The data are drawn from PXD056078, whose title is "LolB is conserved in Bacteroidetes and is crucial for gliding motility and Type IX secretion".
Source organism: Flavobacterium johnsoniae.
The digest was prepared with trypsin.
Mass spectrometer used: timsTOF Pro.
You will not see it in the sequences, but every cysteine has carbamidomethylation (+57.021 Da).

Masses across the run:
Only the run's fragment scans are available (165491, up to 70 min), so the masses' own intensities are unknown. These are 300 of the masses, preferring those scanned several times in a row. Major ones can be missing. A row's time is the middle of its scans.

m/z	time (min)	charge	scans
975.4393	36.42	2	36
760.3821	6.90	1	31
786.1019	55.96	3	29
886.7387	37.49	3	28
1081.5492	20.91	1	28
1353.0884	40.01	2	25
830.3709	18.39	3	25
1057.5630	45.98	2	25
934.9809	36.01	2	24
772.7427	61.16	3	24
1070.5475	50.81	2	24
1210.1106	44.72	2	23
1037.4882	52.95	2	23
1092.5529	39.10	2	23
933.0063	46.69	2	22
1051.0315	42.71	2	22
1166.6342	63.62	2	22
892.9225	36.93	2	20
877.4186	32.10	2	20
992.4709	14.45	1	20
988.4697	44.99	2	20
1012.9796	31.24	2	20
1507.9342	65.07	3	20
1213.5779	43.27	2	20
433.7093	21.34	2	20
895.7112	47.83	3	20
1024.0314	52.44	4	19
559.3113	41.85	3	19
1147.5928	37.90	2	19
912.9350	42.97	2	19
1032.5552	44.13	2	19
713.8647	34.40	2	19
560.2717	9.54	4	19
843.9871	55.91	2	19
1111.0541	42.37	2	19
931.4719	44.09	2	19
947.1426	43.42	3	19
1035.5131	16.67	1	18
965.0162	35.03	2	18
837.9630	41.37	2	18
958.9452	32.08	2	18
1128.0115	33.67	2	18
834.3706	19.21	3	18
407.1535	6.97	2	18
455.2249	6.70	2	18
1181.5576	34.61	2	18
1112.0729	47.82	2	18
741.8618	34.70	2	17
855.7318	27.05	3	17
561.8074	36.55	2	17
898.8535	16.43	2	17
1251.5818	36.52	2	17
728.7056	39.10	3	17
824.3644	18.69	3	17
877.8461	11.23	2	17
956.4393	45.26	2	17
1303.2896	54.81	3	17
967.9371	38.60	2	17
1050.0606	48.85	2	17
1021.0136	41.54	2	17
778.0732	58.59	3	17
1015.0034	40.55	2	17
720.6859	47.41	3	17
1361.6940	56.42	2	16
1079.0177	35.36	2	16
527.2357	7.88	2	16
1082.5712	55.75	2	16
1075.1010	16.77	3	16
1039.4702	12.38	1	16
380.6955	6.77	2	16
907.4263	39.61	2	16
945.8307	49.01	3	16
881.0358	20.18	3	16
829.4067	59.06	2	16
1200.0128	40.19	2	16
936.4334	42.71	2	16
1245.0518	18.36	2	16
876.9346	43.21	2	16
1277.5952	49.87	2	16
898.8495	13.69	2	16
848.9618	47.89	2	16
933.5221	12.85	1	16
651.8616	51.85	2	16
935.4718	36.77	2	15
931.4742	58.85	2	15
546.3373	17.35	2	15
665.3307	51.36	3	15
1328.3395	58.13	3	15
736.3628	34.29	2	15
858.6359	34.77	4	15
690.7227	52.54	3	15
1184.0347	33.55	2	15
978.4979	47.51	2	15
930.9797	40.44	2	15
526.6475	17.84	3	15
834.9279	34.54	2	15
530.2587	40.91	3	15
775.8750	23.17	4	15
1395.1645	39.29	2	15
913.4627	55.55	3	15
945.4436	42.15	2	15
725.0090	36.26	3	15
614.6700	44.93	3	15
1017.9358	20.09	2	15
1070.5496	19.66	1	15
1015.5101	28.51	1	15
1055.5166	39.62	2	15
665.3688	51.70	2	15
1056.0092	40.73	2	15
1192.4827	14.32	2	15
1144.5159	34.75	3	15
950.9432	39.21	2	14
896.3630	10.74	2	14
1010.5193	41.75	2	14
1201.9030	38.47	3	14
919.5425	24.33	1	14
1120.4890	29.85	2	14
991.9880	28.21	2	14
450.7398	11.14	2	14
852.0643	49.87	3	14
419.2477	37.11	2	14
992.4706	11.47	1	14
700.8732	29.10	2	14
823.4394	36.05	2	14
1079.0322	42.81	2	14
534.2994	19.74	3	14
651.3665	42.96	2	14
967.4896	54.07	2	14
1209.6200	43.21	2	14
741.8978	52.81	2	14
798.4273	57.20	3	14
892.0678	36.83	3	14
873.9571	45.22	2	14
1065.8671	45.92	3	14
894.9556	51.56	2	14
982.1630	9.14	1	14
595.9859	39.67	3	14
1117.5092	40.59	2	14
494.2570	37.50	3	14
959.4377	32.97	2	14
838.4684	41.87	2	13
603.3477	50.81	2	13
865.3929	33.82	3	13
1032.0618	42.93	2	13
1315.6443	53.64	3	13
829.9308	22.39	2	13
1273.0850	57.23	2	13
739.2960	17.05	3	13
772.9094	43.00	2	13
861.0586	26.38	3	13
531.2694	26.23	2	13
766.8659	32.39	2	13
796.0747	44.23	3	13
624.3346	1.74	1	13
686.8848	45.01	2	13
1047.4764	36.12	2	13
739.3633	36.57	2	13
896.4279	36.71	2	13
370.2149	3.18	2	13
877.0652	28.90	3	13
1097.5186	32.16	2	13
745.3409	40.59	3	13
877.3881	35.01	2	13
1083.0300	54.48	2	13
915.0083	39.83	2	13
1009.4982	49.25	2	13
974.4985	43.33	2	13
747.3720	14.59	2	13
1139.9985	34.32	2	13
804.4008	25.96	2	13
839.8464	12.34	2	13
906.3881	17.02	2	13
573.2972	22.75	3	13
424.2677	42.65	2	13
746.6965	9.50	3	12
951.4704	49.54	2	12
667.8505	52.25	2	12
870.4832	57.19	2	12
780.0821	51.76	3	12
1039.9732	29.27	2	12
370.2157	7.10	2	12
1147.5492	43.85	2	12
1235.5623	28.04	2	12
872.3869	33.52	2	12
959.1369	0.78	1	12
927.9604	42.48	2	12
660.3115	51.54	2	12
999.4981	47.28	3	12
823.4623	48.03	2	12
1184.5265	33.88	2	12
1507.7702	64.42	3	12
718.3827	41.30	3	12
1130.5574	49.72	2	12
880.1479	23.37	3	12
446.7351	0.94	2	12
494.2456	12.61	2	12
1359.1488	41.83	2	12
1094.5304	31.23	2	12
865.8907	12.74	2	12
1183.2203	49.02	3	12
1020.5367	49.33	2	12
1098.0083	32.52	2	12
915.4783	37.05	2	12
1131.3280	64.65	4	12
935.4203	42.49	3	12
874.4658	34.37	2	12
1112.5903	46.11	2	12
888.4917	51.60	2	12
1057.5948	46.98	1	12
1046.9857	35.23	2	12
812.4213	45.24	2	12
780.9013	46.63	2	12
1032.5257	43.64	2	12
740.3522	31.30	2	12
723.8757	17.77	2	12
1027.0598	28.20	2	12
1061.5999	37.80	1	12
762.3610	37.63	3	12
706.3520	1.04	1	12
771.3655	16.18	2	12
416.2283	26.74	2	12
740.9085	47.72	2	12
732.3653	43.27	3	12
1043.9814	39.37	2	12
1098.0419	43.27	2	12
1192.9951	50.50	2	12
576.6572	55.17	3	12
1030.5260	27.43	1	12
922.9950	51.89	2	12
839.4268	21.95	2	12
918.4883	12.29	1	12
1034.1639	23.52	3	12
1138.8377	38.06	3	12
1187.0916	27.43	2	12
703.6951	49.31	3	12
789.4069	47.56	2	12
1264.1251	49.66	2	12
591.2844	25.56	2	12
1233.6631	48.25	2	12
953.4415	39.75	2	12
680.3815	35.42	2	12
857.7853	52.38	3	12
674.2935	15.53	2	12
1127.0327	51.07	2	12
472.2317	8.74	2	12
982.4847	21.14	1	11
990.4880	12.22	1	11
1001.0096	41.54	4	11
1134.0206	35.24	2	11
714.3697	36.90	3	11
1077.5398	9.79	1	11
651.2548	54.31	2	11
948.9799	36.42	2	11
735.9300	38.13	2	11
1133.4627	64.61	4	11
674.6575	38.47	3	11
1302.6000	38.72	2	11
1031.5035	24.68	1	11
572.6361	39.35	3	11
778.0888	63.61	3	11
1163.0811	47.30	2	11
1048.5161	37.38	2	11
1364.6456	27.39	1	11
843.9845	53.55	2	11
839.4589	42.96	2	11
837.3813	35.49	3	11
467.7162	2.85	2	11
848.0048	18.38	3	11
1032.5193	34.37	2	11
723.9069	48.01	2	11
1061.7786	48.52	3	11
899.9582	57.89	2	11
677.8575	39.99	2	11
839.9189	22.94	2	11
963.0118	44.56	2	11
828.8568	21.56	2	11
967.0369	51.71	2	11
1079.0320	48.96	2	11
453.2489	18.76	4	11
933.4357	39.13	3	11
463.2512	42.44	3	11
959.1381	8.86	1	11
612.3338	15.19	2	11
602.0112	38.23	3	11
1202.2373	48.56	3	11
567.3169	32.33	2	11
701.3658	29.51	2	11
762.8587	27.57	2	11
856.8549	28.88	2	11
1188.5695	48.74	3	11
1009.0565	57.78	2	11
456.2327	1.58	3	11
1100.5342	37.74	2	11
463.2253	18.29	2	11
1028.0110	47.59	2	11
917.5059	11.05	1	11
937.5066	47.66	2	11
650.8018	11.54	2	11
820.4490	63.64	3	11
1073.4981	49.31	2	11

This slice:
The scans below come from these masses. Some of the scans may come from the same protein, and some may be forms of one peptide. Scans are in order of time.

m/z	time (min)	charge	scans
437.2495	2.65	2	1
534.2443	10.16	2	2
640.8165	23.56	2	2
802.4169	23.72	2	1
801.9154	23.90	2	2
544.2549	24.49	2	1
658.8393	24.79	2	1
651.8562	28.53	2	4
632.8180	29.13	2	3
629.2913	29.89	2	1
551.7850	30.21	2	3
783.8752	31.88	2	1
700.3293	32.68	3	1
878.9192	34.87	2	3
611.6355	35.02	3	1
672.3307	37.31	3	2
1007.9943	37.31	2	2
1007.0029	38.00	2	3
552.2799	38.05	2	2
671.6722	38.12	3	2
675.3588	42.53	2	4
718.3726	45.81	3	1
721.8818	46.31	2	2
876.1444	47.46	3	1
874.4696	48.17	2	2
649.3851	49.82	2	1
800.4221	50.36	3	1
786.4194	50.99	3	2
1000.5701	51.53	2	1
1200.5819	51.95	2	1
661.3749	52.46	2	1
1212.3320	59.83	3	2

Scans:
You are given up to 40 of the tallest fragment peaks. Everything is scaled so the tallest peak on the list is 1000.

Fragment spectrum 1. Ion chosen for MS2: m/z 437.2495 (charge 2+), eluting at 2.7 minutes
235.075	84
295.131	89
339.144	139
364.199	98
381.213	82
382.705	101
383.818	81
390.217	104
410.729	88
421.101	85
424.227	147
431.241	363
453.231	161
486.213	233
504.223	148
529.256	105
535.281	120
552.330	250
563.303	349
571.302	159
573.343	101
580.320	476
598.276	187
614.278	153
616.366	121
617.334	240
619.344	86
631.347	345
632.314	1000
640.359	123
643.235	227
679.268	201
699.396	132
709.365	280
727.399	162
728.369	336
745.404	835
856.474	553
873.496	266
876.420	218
Ranked matches:
1. KISNHFK (0.98)
From: TonB-dependent receptor, plug (Fjoh_4916, A5FA54)
Fragment matches:
431.24  y3+
632.31  y5+
745.40  y6+
580.32  b5+
727.40  b6+
364.20  b6++
728.37  y6-NH3+
563.30  b5-NH3+
709.37  b6-H2O+
552.33  a5+
699.40  a6+
873.50  parent+
339.14  internal-SNH
486.21  internal-SNHF

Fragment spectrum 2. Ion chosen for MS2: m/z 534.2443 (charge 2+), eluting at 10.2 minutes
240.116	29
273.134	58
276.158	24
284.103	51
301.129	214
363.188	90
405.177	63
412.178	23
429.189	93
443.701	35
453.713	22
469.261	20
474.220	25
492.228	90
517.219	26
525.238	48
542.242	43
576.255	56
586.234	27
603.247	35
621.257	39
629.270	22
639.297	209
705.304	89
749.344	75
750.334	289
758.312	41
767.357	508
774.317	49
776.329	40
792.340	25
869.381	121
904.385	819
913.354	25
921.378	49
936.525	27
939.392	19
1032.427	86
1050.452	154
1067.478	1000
Ranked matches:
1. YHQFESEK (0.99)
From: TonB-dependent receptor, plug (Fjoh_4916, A5FA54)
Fragment matches:
276.16  y2+
363.19  y3+
492.23  y4+
639.30  y5+
767.36  y6+
301.13  b2+
429.19  b3+
576.26  b4+
705.30  b5+
792.34  b6+
921.38  b7+
474.22  y4-H2O+
749.34  y6-H2O+
750.33  y6-NH3+
443.70  y7-H2O++
774.32  b6-H2O+
273.13  a2+
525.24  parent-H2O++
1067.48  parent+
405.18  internal-QFE

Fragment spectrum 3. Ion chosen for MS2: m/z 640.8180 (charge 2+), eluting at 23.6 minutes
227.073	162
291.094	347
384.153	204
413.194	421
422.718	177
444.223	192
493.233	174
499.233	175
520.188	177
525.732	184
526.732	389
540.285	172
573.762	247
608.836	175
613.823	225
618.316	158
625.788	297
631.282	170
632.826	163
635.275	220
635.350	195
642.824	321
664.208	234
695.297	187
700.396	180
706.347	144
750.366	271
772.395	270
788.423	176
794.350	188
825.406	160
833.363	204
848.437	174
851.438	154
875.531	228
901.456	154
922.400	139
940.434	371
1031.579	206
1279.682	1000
Ranked matches:
1. LM(ox)TAVITDDASK (0.60)
2. CHVRAPFHEK (0.15)
Another sequence also explains some of the peaks.
From: Transcriptional regulator, MarR family with acetyltransferase activity (SAMN05444388_10775, A0A1M5QMD6), if the peptide is right
Fragment matches (top candidate):
848.44  y8+
901.46  y9-H2O+

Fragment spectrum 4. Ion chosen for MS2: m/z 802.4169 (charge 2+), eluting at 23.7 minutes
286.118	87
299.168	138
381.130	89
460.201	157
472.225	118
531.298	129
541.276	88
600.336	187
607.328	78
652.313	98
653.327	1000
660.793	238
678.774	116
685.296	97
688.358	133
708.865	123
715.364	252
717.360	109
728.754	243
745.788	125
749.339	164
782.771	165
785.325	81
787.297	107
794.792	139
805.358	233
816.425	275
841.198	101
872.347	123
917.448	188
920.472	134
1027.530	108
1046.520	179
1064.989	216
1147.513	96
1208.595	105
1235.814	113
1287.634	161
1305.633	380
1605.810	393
Ranked matches:
1. VAQPYGATTN(deam)NLPTR (0.70)
2. VAQPYGATTNN(deam)LPTR (0.05)
The site of the modification is ambiguous.
From: TonB-dependent receptor, plug (Fjoh_4916, A5FA54), if the peptide is right
Fragment matches (top candidate):
600.34  y5+
715.36  y6+
816.43  y7+
1208.60  y11+
1305.63  y12+
653.33  y12++
717.36  y13++
299.17  b3+
1027.53  y10-H2O+
1287.63  y12-H2O+
541.28  b5-H2O+

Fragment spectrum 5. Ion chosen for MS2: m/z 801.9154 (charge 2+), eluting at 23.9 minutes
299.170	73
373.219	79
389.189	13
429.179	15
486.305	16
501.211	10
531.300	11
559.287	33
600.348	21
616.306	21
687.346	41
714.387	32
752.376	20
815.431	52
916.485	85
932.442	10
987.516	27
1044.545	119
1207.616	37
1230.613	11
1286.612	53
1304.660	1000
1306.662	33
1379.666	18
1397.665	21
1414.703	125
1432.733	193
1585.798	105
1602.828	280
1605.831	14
Ranked matches:
1. VAQPYGATTNNLPTR (0.99)
From: TonB-dependent receptor, plug (Fjoh_4916, A5FA54)
Fragment matches:
373.22  y3+
486.31  y4+
600.35  y5+
714.39  y6+
815.43  y7+
916.49  y8+
987.52  y9+
1044.55  y10+
1207.62  y11+
1304.66  y12+
1432.73  y13+
752.38  y14++
299.17  b3+
559.29  b5+
616.31  b6+
687.35  b7+
1230.61  b12+
1414.70  y13-H2O+
1602.83  parent+

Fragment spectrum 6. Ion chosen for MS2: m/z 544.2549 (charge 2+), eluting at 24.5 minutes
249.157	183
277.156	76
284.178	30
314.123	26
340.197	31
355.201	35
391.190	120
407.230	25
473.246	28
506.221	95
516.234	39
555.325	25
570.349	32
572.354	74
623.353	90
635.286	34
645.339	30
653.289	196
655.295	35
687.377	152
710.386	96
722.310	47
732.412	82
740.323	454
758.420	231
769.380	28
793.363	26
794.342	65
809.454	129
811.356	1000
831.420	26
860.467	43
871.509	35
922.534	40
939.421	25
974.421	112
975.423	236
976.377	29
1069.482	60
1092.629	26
Ranked matches:
1. LYASFDSER (0.99)
From: TonB-dependent receptor, plug (Fjoh_4916, A5FA54)
Fragment matches:
391.19  y3+
506.22  y4+
653.29  y5+
740.32  y6+
811.36  y7+
974.42  y8+
277.16  b2+
635.29  y5-H2O+
722.31  y6-H2O+
794.34  y7-NH3+
249.16  a2+
Further peaks fit a co-eluting peptide: ESIADGQVLR (2+), giving b5+ 516.23, y5+ 572.35, y6+ 687.38, y7+ 758.42

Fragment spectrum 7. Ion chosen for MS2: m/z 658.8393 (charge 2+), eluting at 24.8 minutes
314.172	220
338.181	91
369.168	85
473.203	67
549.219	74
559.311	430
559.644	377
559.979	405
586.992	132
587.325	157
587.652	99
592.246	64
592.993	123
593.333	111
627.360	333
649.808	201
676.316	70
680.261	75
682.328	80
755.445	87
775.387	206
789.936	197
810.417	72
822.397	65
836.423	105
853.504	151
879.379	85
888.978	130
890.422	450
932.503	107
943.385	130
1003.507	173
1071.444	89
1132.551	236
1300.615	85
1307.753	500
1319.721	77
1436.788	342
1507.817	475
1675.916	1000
Ranked matches:
1. LAELDDQNISAK (0.90)
From: histidine kinase (Fjoh_3360, A5FEJ6)
Fragment matches:
890.42  y8+
1003.51  y9+
1132.55  y10+
314.17  b3+
Further peaks fit a co-eluting peptide: ISTPAAEPVQEVKPVQQR (3+), giving y5+ 627.36, y11+ 1307.75, y12+ 1436.79, y13+ 1507.82, y15+ 1675.92

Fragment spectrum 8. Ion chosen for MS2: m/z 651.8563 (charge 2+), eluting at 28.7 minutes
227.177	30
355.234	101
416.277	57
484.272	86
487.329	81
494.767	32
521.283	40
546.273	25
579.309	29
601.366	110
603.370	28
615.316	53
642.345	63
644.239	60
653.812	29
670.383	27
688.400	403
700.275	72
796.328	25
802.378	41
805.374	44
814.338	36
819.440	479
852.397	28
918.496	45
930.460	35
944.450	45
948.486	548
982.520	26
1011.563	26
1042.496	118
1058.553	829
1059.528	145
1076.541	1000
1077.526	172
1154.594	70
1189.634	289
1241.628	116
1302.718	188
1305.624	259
Ranked matches:
1. IIQEMSNAGIVK (0.99)
From: Transcriptional regulator, MarR family with acetyltransferase activity (SAMN05444388_10775, A0A1M5QMD6)
Fragment matches:
487.33  y5+
601.37  y6+
688.40  y7+
819.44  y8+
948.49  y9+
1076.54  y10+
1189.63  y11+
227.18  b2+
355.23  b3+
484.27  b4+
615.32  b5+
944.45  b9+
670.38  y7-H2O+
930.46  y9-H2O+
1059.53  y10-NH3+
1302.72  parent+

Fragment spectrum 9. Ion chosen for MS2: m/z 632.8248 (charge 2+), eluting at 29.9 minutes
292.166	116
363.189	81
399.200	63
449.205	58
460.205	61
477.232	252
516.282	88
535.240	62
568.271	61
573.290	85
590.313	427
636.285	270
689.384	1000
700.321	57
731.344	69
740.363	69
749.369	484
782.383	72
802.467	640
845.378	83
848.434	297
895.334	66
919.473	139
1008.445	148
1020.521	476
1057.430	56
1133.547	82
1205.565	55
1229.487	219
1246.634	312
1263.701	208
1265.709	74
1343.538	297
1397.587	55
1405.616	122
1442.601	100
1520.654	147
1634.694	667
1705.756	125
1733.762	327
Ranked matches:
1. LMTAVITDDASK (0.99)
From: Transcriptional regulator, MarR family with acetyltransferase activity (SAMN05444388_10775, A0A1M5QMD6)
Fragment matches:
535.24  y5+
636.29  y6+
749.37  y7+
848.43  y8+
919.47  y9+
1020.52  y10+
516.28  b5+
1133.55  y11-H2O+
399.20  b4-H2O+

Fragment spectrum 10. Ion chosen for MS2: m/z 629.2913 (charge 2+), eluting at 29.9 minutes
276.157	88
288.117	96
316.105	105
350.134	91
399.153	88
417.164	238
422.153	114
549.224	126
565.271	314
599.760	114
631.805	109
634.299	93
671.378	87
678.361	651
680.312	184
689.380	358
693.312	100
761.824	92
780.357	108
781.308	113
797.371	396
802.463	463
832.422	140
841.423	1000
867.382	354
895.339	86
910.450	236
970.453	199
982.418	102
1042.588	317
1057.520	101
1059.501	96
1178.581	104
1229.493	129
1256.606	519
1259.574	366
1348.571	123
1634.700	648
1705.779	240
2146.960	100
Ranked matches:
1. TGEEYLFENR (0.90)
From: histidine kinase (Fjoh_3360, A5FEJ6)
Fragment matches:
565.27  y4+
678.36  y5+
841.42  y6+
970.45  y7+
288.12  b3+
417.16  b4+
693.31  b6+
399.15  b4-H2O+
Further peaks fit a co-eluting peptide: SDFIYDGDVTK (2+), giving b3+ 350.13, y7+ 797.37, y8+ 910.45, y9+ 1057.52

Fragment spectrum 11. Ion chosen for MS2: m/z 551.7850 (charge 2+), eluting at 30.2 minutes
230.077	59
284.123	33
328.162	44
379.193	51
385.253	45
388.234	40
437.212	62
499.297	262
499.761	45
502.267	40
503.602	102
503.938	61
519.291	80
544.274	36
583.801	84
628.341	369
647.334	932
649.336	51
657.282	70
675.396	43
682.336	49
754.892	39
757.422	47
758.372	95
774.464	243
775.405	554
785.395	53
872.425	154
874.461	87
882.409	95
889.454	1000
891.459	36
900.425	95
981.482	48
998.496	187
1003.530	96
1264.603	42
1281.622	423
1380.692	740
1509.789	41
Ranked matches:
1. NVNFENPIR (0.99)
From: TonB-dependent receptor, plug (Fjoh_4916, A5FA54)
Fragment matches:
385.25  y3+
499.30  y4+
628.34  y5+
775.41  y6+
889.45  y7+
328.16  b3+
758.37  y6-NH3+
872.43  y7-NH3+

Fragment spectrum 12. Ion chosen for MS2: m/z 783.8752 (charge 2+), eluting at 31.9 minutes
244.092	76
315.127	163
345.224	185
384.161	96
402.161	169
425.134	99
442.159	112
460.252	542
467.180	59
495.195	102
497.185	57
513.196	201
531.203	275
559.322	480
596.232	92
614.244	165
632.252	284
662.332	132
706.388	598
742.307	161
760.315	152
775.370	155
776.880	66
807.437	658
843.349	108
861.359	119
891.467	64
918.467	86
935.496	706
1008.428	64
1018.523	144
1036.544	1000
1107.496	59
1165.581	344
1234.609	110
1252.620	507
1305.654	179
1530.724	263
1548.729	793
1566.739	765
Ranked matches:
1. GGEASETQTFVDGIR (0.99)
From: TonB-dependent receptor, plug (Fjoh_4916, A5FA54)
Fragment matches:
345.22  y3+
460.25  y4+
559.32  y5+
706.39  y6+
807.44  y7+
935.50  y8+
1036.54  y9+
1165.58  y10+
1252.62  y11+
662.33  y12++
244.09  b3+
315.13  b4+
402.16  b5+
531.20  b6+
632.25  b7+
760.32  b8+
861.36  b9+
1008.43  b10+
1107.50  b11+
918.47  y8-NH3+
1018.52  y9-H2O+
1234.61  y11-H2O+
1305.65  y12-H2O+
513.20  b6-H2O+
614.24  b7-H2O+
742.31  b8-H2O+
843.35  b9-H2O+
1566.74  parent+

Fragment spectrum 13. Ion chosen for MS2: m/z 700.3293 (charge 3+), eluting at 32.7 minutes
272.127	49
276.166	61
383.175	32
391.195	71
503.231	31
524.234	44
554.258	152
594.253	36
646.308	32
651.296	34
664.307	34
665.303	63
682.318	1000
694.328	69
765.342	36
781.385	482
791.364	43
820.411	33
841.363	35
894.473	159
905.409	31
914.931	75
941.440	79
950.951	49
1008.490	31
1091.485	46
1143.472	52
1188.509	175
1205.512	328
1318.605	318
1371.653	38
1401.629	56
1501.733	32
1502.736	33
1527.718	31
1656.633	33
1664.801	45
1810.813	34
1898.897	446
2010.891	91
Ranked matches:
1. AEAYYKDYSNLVQYDTR (0.99)
From: TonB-dependent receptor, plug (Fjoh_4916, A5FA54)
Fragment matches:
276.17  y2+
391.20  y3+
554.26  y4+
682.32  y5+
781.39  y6+
894.47  y7+
1501.73  y12+
1664.80  y13+
1898.90  y15+
272.13  b3+
841.36  b7+
1091.49  b9+
1205.51  b10+
1318.61  b11+
664.31  y5-H2O+
1810.81  y14-NH3+
941.44  y15-NH3++
2010.89  y16-NH3+
594.25  b10-H2O++
651.30  b11-NH3++
1527.72  b13-H2O+
694.33  parent-H2O+++
1502.74  y12+ isotope

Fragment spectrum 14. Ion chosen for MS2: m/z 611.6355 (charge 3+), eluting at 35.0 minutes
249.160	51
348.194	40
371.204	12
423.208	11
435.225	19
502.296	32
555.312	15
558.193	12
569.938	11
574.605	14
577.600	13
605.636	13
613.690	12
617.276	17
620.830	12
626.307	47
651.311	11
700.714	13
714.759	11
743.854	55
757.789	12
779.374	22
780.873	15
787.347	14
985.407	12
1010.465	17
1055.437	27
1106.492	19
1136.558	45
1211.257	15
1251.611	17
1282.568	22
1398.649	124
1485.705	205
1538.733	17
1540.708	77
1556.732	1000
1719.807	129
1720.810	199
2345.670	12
Against scan 6, the neutral mass is about 745.39 Da heavier. Moved by the same mass: that scan's y3+ to 1136.56 (y9+ here), y4+ to 1251.61 (y10+ here), y5+ to 1398.65 (y11+ here), y6+ to 1485.71 (y12+ here), y7+ to 1556.73 (y13+ here).
Ranked matches:
1. LYASFDSERFDLNQK (0.99)
From: TonB-dependent receptor, plug (Fjoh_4916, A5FA54)
Fragment matches:
502.30  y4+
1136.56  y9+
1251.61  y10+
626.31  y10++
1398.65  y11+
1485.71  y12+
1556.73  y13+
1719.81  y14+
348.19  b3+
435.23  b4+
371.20  y3-H2O+
1538.73  y13-H2O+
1540.71  b13-H2O+
249.16  a2+
605.64  parent-H2O+++
1720.81  y14+ isotope

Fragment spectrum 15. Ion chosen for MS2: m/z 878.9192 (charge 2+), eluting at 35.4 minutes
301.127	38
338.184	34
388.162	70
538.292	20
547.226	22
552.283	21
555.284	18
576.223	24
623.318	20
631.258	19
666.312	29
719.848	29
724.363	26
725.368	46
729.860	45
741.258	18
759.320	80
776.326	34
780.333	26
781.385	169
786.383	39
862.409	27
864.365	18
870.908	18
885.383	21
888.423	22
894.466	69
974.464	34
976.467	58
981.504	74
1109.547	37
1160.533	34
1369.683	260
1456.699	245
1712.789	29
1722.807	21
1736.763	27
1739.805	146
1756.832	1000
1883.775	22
Ranked matches:
1. WNSPYQSLGGETVYR (0.99)
From: TonB-dependent receptor, plug (Fjoh_4916, A5FA54)
Fragment matches:
338.18  y2+
538.29  y4+
724.36  y6+
781.39  y7+
894.47  y8+
981.50  y9+
1109.55  y10+
555.28  y10++
1369.68  y12+
1456.70  y13+
301.13  b2+
388.16  b3+
776.33  b6+
976.47  b8+
719.85  y13-H2O++
631.26  b5-NH3+
759.32  b6-NH3+
1756.83  parent+

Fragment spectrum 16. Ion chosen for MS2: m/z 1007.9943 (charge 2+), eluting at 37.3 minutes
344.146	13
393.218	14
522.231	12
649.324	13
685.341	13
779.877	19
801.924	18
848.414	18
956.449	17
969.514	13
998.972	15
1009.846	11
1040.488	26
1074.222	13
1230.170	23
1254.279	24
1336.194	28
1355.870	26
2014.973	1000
Ranked matches:
1. DVEIVEYKPEYQEAFR (0.90)
From: Transcriptional regulator, MarR family with acetyltransferase activity (SAMN05444388_10775, A0A1M5QMD6)
Fragment matches:
393.22  y3+
779.88  y12++
344.15  b3+
685.34  b6+
848.41  b7+
998.97  parent-H2O++
2014.97  parent+

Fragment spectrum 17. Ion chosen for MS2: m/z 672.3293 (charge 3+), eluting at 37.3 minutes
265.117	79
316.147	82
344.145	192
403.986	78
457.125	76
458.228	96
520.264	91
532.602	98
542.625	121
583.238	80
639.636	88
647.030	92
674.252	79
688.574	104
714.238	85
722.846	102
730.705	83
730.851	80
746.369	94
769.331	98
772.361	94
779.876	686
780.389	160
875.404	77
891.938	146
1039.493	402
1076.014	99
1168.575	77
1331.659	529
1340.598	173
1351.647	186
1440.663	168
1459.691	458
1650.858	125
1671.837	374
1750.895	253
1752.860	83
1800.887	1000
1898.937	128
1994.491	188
Ranked matches:
1. DVEIVEYKPEYQEAFR (0.90)
From: Transcriptional regulator, MarR family with acetyltransferase activity (SAMN05444388_10775, A0A1M5QMD6)
Fragment matches:
1039.49  y8+
1459.69  y11+
779.88  y12++
1671.84  y13+
1800.89  y14+
344.15  b3+
891.94  y14-H2O++
316.15  a3+

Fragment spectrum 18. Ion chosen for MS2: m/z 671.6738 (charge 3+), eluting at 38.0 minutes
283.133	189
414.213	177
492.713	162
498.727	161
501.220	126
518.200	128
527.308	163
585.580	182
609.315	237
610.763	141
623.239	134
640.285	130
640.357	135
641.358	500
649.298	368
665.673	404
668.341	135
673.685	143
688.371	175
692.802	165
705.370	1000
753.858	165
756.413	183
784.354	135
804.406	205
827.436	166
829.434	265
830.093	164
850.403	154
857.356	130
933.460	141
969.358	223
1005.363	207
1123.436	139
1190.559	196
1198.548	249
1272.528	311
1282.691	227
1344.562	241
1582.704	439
Ranked matches:
1. HYILNYQFTQPGQTFR (0.90)
From: TonB-dependent receptor, plug (Fjoh_4916, A5FA54)
Fragment matches:
705.37  y6+
414.21  b3+
527.31  b4+
804.41  b6+
665.67  parent-H2O+++

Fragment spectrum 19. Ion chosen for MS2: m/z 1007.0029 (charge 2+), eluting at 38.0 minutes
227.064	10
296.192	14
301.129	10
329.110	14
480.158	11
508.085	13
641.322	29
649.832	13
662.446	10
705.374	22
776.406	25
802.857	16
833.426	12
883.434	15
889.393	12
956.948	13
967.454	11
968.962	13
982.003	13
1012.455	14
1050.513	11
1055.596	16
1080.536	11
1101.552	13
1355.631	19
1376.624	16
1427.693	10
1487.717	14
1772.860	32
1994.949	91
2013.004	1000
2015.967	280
Ranked matches:
1. HYILNYQFTQPGQTFR (0.60)
From: TonB-dependent receptor, plug (Fjoh_4916, A5FA54), if the peptide is right
Fragment matches:
705.37  y6+
833.43  y7+
301.13  b2+
1355.63  y11-NH3+
2013.00  parent+

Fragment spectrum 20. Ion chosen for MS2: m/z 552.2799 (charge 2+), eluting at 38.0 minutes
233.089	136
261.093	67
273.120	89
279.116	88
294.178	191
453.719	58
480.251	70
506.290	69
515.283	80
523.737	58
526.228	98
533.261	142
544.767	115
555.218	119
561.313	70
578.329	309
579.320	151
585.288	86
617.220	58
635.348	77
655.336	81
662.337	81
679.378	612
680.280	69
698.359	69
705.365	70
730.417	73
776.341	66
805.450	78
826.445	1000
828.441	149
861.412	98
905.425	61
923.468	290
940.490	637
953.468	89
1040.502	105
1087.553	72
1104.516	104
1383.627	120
Ranked matches:
1. YNFTNGIFK (0.99)
From: TonB-dependent receptor, plug (Fjoh_4916, A5FA54)
Fragment matches:
294.18  y2+
578.33  y5+
679.38  y6+
826.45  y7+
940.49  y8+
526.23  b4+
923.47  y8-NH3+
273.12  internal-TNG

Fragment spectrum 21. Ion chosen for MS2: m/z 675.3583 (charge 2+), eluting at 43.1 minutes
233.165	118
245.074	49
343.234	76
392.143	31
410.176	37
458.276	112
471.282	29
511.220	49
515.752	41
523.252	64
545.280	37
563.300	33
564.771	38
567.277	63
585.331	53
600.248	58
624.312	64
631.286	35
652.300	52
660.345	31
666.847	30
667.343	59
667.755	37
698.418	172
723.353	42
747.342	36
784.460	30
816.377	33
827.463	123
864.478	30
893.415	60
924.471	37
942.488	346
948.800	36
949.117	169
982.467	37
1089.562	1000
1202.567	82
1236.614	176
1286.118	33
Ranked matches:
1. IFFDELQNPVK (0.99)
From: histidine kinase (Fjoh_3360, A5FEJ6)
Fragment matches:
343.23  y3+
585.33  y5+
698.42  y6+
827.46  y7+
942.49  y8+
1089.56  y9+
545.28  y9++
1236.61  y10+
523.25  b4+
652.30  b5+
924.47  y8-H2O+
233.17  a2+
666.85  parent-NH3++
245.07  internal-DE
392.14  internal-FDE

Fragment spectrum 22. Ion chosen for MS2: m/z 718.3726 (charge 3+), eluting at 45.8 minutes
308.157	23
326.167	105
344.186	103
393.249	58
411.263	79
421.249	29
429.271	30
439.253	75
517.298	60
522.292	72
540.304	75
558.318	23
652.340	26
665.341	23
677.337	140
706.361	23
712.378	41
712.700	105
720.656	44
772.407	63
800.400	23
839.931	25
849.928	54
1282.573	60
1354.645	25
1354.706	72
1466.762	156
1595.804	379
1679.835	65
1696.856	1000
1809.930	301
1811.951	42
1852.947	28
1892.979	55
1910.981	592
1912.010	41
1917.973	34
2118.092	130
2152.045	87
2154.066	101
Ranked matches:
1. ELTITEIANEIGHSQPSVSK (0.90)
From: Transcriptional regulator, MarR family with acetyltransferase activity (SAMN05444388_10775, A0A1M5QMD6)
Fragment matches:
517.30  y5+
677.34  y13++
1466.76  y14+
1595.80  y15+
1696.86  y16+
1809.93  y17+
1910.98  y18+
344.19  b3+
558.32  b5+
1679.84  y16-NH3+
839.93  y16-H2O++
1892.98  y18-H2O+
326.17  b3-H2O+
439.25  b4-H2O+
540.30  b5-H2O+
712.38  parent-H2O+++
712.70  parent-NH3+++
429.27  internal-LTIT

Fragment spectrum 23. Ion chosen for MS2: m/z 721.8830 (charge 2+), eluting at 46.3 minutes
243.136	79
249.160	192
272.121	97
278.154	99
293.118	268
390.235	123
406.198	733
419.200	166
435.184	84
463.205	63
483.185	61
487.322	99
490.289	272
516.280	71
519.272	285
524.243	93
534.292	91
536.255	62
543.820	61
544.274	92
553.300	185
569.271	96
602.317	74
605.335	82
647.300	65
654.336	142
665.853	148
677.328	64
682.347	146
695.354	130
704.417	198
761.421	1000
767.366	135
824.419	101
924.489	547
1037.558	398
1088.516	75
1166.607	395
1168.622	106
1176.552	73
Ranked matches:
1. IYELYGVDFVPK (0.90)
From: Transcriptional regulator, MarR family with acetyltransferase activity (SAMN05444388_10775, A0A1M5QMD6)
Fragment matches:
605.34  y5+
761.42  y7+
924.49  y8+
1037.56  y9+
1166.61  y10+
406.20  b3+
519.27  b4+
682.35  b5+
249.16  a2+
243.14  internal-EL

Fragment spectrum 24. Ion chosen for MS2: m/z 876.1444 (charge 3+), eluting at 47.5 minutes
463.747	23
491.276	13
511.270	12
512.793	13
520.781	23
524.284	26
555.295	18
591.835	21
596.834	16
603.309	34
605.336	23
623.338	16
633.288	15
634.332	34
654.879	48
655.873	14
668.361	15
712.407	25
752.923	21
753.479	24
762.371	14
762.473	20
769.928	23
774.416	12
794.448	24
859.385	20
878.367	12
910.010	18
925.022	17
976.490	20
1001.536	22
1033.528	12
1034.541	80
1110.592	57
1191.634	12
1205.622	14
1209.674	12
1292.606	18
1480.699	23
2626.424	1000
Ranked matches:
1. LRENINALDAVVITAGTLESGDKAR (0.90)
From: TonB-dependent receptor, plug (Fjoh_4916, A5FA54)
Fragment matches:
762.37  y7+
976.49  y9+
1033.53  y10+
1205.62  y12+
603.31  y12++
794.45  y16++
1110.59  b10+
1209.67  b11+
605.34  b11++
654.88  b12++
511.27  b9-H2O++
1191.63  b11-H2O+
752.92  b14-H2O++
2626.42  parent+

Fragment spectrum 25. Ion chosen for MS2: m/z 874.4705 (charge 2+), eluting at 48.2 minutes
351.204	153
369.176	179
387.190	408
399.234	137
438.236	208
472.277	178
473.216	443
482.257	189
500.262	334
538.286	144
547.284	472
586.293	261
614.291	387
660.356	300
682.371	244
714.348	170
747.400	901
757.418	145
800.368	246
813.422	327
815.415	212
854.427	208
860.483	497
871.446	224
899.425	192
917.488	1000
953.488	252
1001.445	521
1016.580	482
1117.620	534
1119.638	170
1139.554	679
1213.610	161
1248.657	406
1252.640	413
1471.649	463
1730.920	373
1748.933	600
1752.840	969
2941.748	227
Ranked matches:
1. TDIGLMTVGLSLGNTQK (0.99)
From: TonB-dependent receptor, plug (Fjoh_4916, A5FA54)
Fragment matches:
547.28  y5+
660.36  y6+
747.40  y7+
860.48  y8+
917.49  y9+
1016.58  y10+
1117.62  y11+
1248.66  y12+
387.19  b4+
500.26  b5+
757.42  y15-H2O++
815.42  y16-NH3++
369.18  b4-H2O+
482.26  b5-H2O+
714.35  b7-H2O+
813.42  b8-H2O+
472.28  a5+

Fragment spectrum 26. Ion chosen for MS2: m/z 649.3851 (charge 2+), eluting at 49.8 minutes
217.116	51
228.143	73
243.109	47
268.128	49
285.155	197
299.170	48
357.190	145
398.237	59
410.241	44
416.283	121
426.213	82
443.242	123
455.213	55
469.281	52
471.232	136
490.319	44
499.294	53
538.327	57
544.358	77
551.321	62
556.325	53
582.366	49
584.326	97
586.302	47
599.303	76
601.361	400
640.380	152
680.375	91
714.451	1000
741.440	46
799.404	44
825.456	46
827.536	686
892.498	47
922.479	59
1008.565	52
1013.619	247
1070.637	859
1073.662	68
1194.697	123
Ranked matches:
1. NIGWLLGQGIVK (0.99)
From: Transcriptional regulator, MarR family with acetyltransferase activity (SAMN05444388_10775, A0A1M5QMD6)
Fragment matches:
416.28  y4+
601.36  y6+
714.45  y7+
827.54  y8+
1013.62  y9+
1070.64  y10+
285.16  b3+
471.23  b4+
584.33  b5+
268.13  b3-NH3+
680.38  b6-NH3+
922.48  b9-NH3+
443.24  a4+
556.33  a5+
640.38  parent-H2O++
243.11  internal-GQG
299.17  internal-LGQ
357.19  internal-IGW
398.24  internal-QGIV

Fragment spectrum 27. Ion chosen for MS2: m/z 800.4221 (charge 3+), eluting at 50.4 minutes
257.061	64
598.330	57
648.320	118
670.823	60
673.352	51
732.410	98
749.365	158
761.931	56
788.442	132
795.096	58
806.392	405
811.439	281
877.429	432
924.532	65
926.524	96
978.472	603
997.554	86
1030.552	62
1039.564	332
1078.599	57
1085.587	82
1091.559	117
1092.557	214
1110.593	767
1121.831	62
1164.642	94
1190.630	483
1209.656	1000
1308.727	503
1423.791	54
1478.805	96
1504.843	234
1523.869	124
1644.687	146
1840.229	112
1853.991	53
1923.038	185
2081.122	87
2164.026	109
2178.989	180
Relative to scan 24, this peptide measures about 227.17 Da lighter. Recurring here: scan 24's b10+ and b11+. Shifted by that mass: that scan's y12+ to 978.47 (y10+ here).
Ranked matches:
1. LRENINALDAVVITAGTLESGDK (0.90)
From: TonB-dependent receptor, plug (Fjoh_4916, A5FA54)
Fragment matches:
648.32  y6+
749.37  y7+
806.39  y8+
877.43  y9+
978.47  y10+
1091.56  y11+
1190.63  y12+
811.44  b7+
924.53  b8+
1039.56  b9+
1110.59  b10+
1209.66  b11+
1308.73  b12+
761.93  b14++
997.55  b19++
2081.12  b20+
1504.84  b14-H2O+
788.44  b15-H2O++

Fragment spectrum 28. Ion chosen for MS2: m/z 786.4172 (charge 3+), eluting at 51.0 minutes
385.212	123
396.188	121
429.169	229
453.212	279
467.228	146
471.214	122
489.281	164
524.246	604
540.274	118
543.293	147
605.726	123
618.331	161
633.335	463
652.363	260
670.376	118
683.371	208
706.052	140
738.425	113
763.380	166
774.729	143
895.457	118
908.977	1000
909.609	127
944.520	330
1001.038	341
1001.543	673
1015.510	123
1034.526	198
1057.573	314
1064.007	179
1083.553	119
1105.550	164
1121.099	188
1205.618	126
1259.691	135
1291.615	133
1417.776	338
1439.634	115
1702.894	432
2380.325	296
Ranked matches:
1. ENINALDAVVITAGTLESGDKAR (0.90)
From: TonB-dependent receptor, plug (Fjoh_4916, A5FA54)
Fragment matches:
489.28  y4+
633.34  y6+
1205.62  y12+
1417.78  y14+
1702.89  y17+
1001.04  y20++
1057.57  y21++
471.21  b4+
1015.51  y10-H2O+
453.21  b4-H2O+
524.25  b5-H2O+
1083.55  b22-NH3++
385.21  internal-DAVV
1001.54  y20++ isotope

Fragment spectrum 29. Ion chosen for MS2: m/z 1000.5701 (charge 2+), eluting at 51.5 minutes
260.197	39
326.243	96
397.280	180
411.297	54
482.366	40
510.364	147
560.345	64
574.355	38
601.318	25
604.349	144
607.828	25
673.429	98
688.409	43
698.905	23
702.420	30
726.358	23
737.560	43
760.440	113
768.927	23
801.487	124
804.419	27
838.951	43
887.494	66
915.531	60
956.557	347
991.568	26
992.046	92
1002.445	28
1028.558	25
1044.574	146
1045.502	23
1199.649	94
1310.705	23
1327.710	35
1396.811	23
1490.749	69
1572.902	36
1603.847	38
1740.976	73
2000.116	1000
Ranked matches:
1. ILVALYQNEPVGVCALIK (0.99)
From: Transcriptional regulator, MarR family with acetyltransferase activity (SAMN05444388_10775, A0A1M5QMD6)
Fragment matches:
260.20  y2+
604.35  y5+
760.44  y7+
956.56  y9+
1199.65  y11+
1327.71  y12+
1490.75  y13+
1603.85  y14+
887.49  y16++
326.24  b3+
397.28  b4+
510.36  b5+
673.43  b6+
801.49  b7+
915.53  b8+
1044.57  b9+
991.57  parent-H2O++
992.05  parent-NH3++
2000.12  parent+

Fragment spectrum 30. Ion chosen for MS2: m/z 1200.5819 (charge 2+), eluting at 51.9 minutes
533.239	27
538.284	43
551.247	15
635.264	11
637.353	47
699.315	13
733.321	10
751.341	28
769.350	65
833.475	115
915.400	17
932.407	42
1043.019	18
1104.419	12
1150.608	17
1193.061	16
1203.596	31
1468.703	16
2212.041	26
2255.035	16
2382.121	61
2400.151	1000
Ranked matches:
1. TSQFSFAYGDFSQTPVVDYIK (0.90)
From: TonB-dependent receptor, plug (Fjoh_4916, A5FA54)
Fragment matches:
538.28  y4+
637.35  y5+
833.48  y7+
1468.70  y13+
2212.04  y19+
551.25  b5+
769.35  b7+
932.41  b8+
533.24  b5-H2O+
751.34  b7-H2O+
915.40  b8-NH3+

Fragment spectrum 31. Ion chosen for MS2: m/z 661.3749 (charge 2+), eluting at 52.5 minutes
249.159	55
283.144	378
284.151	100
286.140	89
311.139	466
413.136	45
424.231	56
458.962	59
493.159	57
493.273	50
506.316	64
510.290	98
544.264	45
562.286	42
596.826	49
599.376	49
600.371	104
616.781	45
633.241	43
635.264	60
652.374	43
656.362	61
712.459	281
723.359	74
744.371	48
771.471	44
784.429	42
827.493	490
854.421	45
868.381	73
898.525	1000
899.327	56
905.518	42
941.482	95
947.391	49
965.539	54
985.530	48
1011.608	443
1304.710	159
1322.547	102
Ranked matches:
1. FYIADLPILEK (0.99)
From: histidine kinase (Fjoh_3360, A5FEJ6)
Fragment matches:
599.38  y5+
712.46  y6+
827.49  y7+
898.53  y8+
1011.61  y9+
311.14  b2+
283.14  a2+
652.37  parent-H2O++

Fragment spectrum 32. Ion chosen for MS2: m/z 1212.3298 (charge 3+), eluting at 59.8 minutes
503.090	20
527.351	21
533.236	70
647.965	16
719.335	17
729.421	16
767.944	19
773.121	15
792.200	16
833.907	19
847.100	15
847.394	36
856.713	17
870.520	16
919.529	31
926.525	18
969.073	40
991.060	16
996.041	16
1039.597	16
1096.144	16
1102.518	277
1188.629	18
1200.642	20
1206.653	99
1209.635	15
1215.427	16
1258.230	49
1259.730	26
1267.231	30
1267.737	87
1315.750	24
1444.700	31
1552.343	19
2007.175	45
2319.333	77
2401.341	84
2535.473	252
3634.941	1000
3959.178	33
Ranked matches:
1. VSVLKPLDIVTTAGSAGNIVAALQTLPGTQSVGEDGR (0.90)
From: TonB-dependent receptor, plug (Fjoh_4916, A5FA54)
Fragment matches:
533.24  y5+
719.34  y7+
847.39  y8+
1102.52  y11+
1444.70  y14+
527.35  b5+
2007.18  b21+
1039.60  b22++
1096.14  b23++
2319.33  b24+
1267.23  b26++
1315.75  b27++
767.94  b16-H2O++
1258.23  b26-H2O++
1206.65  parent-NH3+++
1267.74  b26++ isotope

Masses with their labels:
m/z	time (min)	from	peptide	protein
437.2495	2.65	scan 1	KISNHFK	TonB-dependent receptor, plug (A5FA54)
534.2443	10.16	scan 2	YHQFESEK	TonB-dependent receptor, plug (A5FA54)
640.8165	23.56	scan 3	LM(ox)TAVITDDASK (uncertain)	Transcriptional regulator, MarR family with acetyltransferase activity (A0A1M5QMD6), if the peptide is right
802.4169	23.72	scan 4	VAQPYGATTN(deam)NLPTR (uncertain)	TonB-dependent receptor, plug (A5FA54), if the peptide is right
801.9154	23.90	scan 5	VAQPYGATTNNLPTR	TonB-dependent receptor, plug (A5FA54)
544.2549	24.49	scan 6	LYASFDSER	TonB-dependent receptor, plug (A5FA54)
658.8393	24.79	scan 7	LAELDDQNISAK	histidine kinase (A5FEJ6)
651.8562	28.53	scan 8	IIQEMSNAGIVK	Transcriptional regulator, MarR family with acetyltransferase activity (A0A1M5QMD6)
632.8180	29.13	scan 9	LMTAVITDDASK	Transcriptional regulator, MarR family with acetyltransferase activity (A0A1M5QMD6)
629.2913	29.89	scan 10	TGEEYLFENR	histidine kinase (A5FEJ6)
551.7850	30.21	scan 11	NVNFENPIR	TonB-dependent receptor, plug (A5FA54)
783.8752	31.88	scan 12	GGEASETQTFVDGIR	TonB-dependent receptor, plug (A5FA54)
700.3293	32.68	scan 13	AEAYYKDYSNLVQYDTR	TonB-dependent receptor, plug (A5FA54)
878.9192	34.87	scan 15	WNSPYQSLGGETVYR	TonB-dependent receptor, plug (A5FA54)
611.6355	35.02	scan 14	LYASFDSERFDLNQK	TonB-dependent receptor, plug (A5FA54)
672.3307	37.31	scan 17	DVEIVEYKPEYQEAFR	Transcriptional regulator, MarR family with acetyltransferase activity (A0A1M5QMD6)
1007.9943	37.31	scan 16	DVEIVEYKPEYQEAFR	Transcriptional regulator, MarR family with acetyltransferase activity (A0A1M5QMD6)
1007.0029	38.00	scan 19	HYILNYQFTQPGQTFR (uncertain)	TonB-dependent receptor, plug (A5FA54), if the peptide is right
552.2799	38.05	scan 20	YNFTNGIFK	TonB-dependent receptor, plug (A5FA54)
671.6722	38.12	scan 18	HYILNYQFTQPGQTFR	TonB-dependent receptor, plug (A5FA54)
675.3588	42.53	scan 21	IFFDELQNPVK	histidine kinase (A5FEJ6)
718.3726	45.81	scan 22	ELTITEIANEIGHSQPSVSK	Transcriptional regulator, MarR family with acetyltransferase activity (A0A1M5QMD6)
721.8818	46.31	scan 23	IYELYGVDFVPK	Transcriptional regulator, MarR family with acetyltransferase activity (A0A1M5QMD6)
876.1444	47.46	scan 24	LRENINALDAVVITAGTLESGDKAR	TonB-dependent receptor, plug (A5FA54)
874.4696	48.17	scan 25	TDIGLMTVGLSLGNTQK	TonB-dependent receptor, plug (A5FA54)
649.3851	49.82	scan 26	NIGWLLGQGIVK	Transcriptional regulator, MarR family with acetyltransferase activity (A0A1M5QMD6)
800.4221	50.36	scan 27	LRENINALDAVVITAGTLESGDK	TonB-dependent receptor, plug (A5FA54)
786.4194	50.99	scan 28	ENINALDAVVITAGTLESGDKAR	TonB-dependent receptor, plug (A5FA54)
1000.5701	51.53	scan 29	ILVALYQNEPVGVCALIK	Transcriptional regulator, MarR family with acetyltransferase activity (A0A1M5QMD6)
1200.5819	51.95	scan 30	TSQFSFAYGDFSQTPVVDYIK	TonB-dependent receptor, plug (A5FA54)
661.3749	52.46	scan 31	FYIADLPILEK	histidine kinase (A5FEJ6)
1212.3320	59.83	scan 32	VSVLKPLDIVTTAGSAGNIVAALQTLPGTQSVGEDGR	TonB-dependent receptor, plug (A5FA54)

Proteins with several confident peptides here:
- Scans 1, 2, 5, 6, 11, 12, 13, 14, 15, 18, 20, 24, 25, 27, 28, 30 and 32: 17 peptides of TonB-dependent receptor, plug (Fjoh_4916, A5FA54). These scans cover residues 94-155, 160-189, 232-248, 276-323, 383-389, 468-488, 492-499 and 502-534 of its 719 residues. Scans 4 and 19 may belong here too.
- Scans 7, 10, 21 and 31: 4 peptides of histidine kinase (Fjoh_3360, A5FEJ6). These scans cover residues 614-624, 657-667, 757-766 and 861-872 of its 1068 residues.
- Scans 8, 9, 16, 17, 22, 23, 26 and 29: 7 peptides of Transcriptional regulator, MarR family with acetyltransferase activity (SAMN05444388_10775, A0A1M5QMD6). These scans cover residues 18-41, 54-85, 163-178, 213-230 and 253-264 of its 294 residues. Scan 3 may belong here too.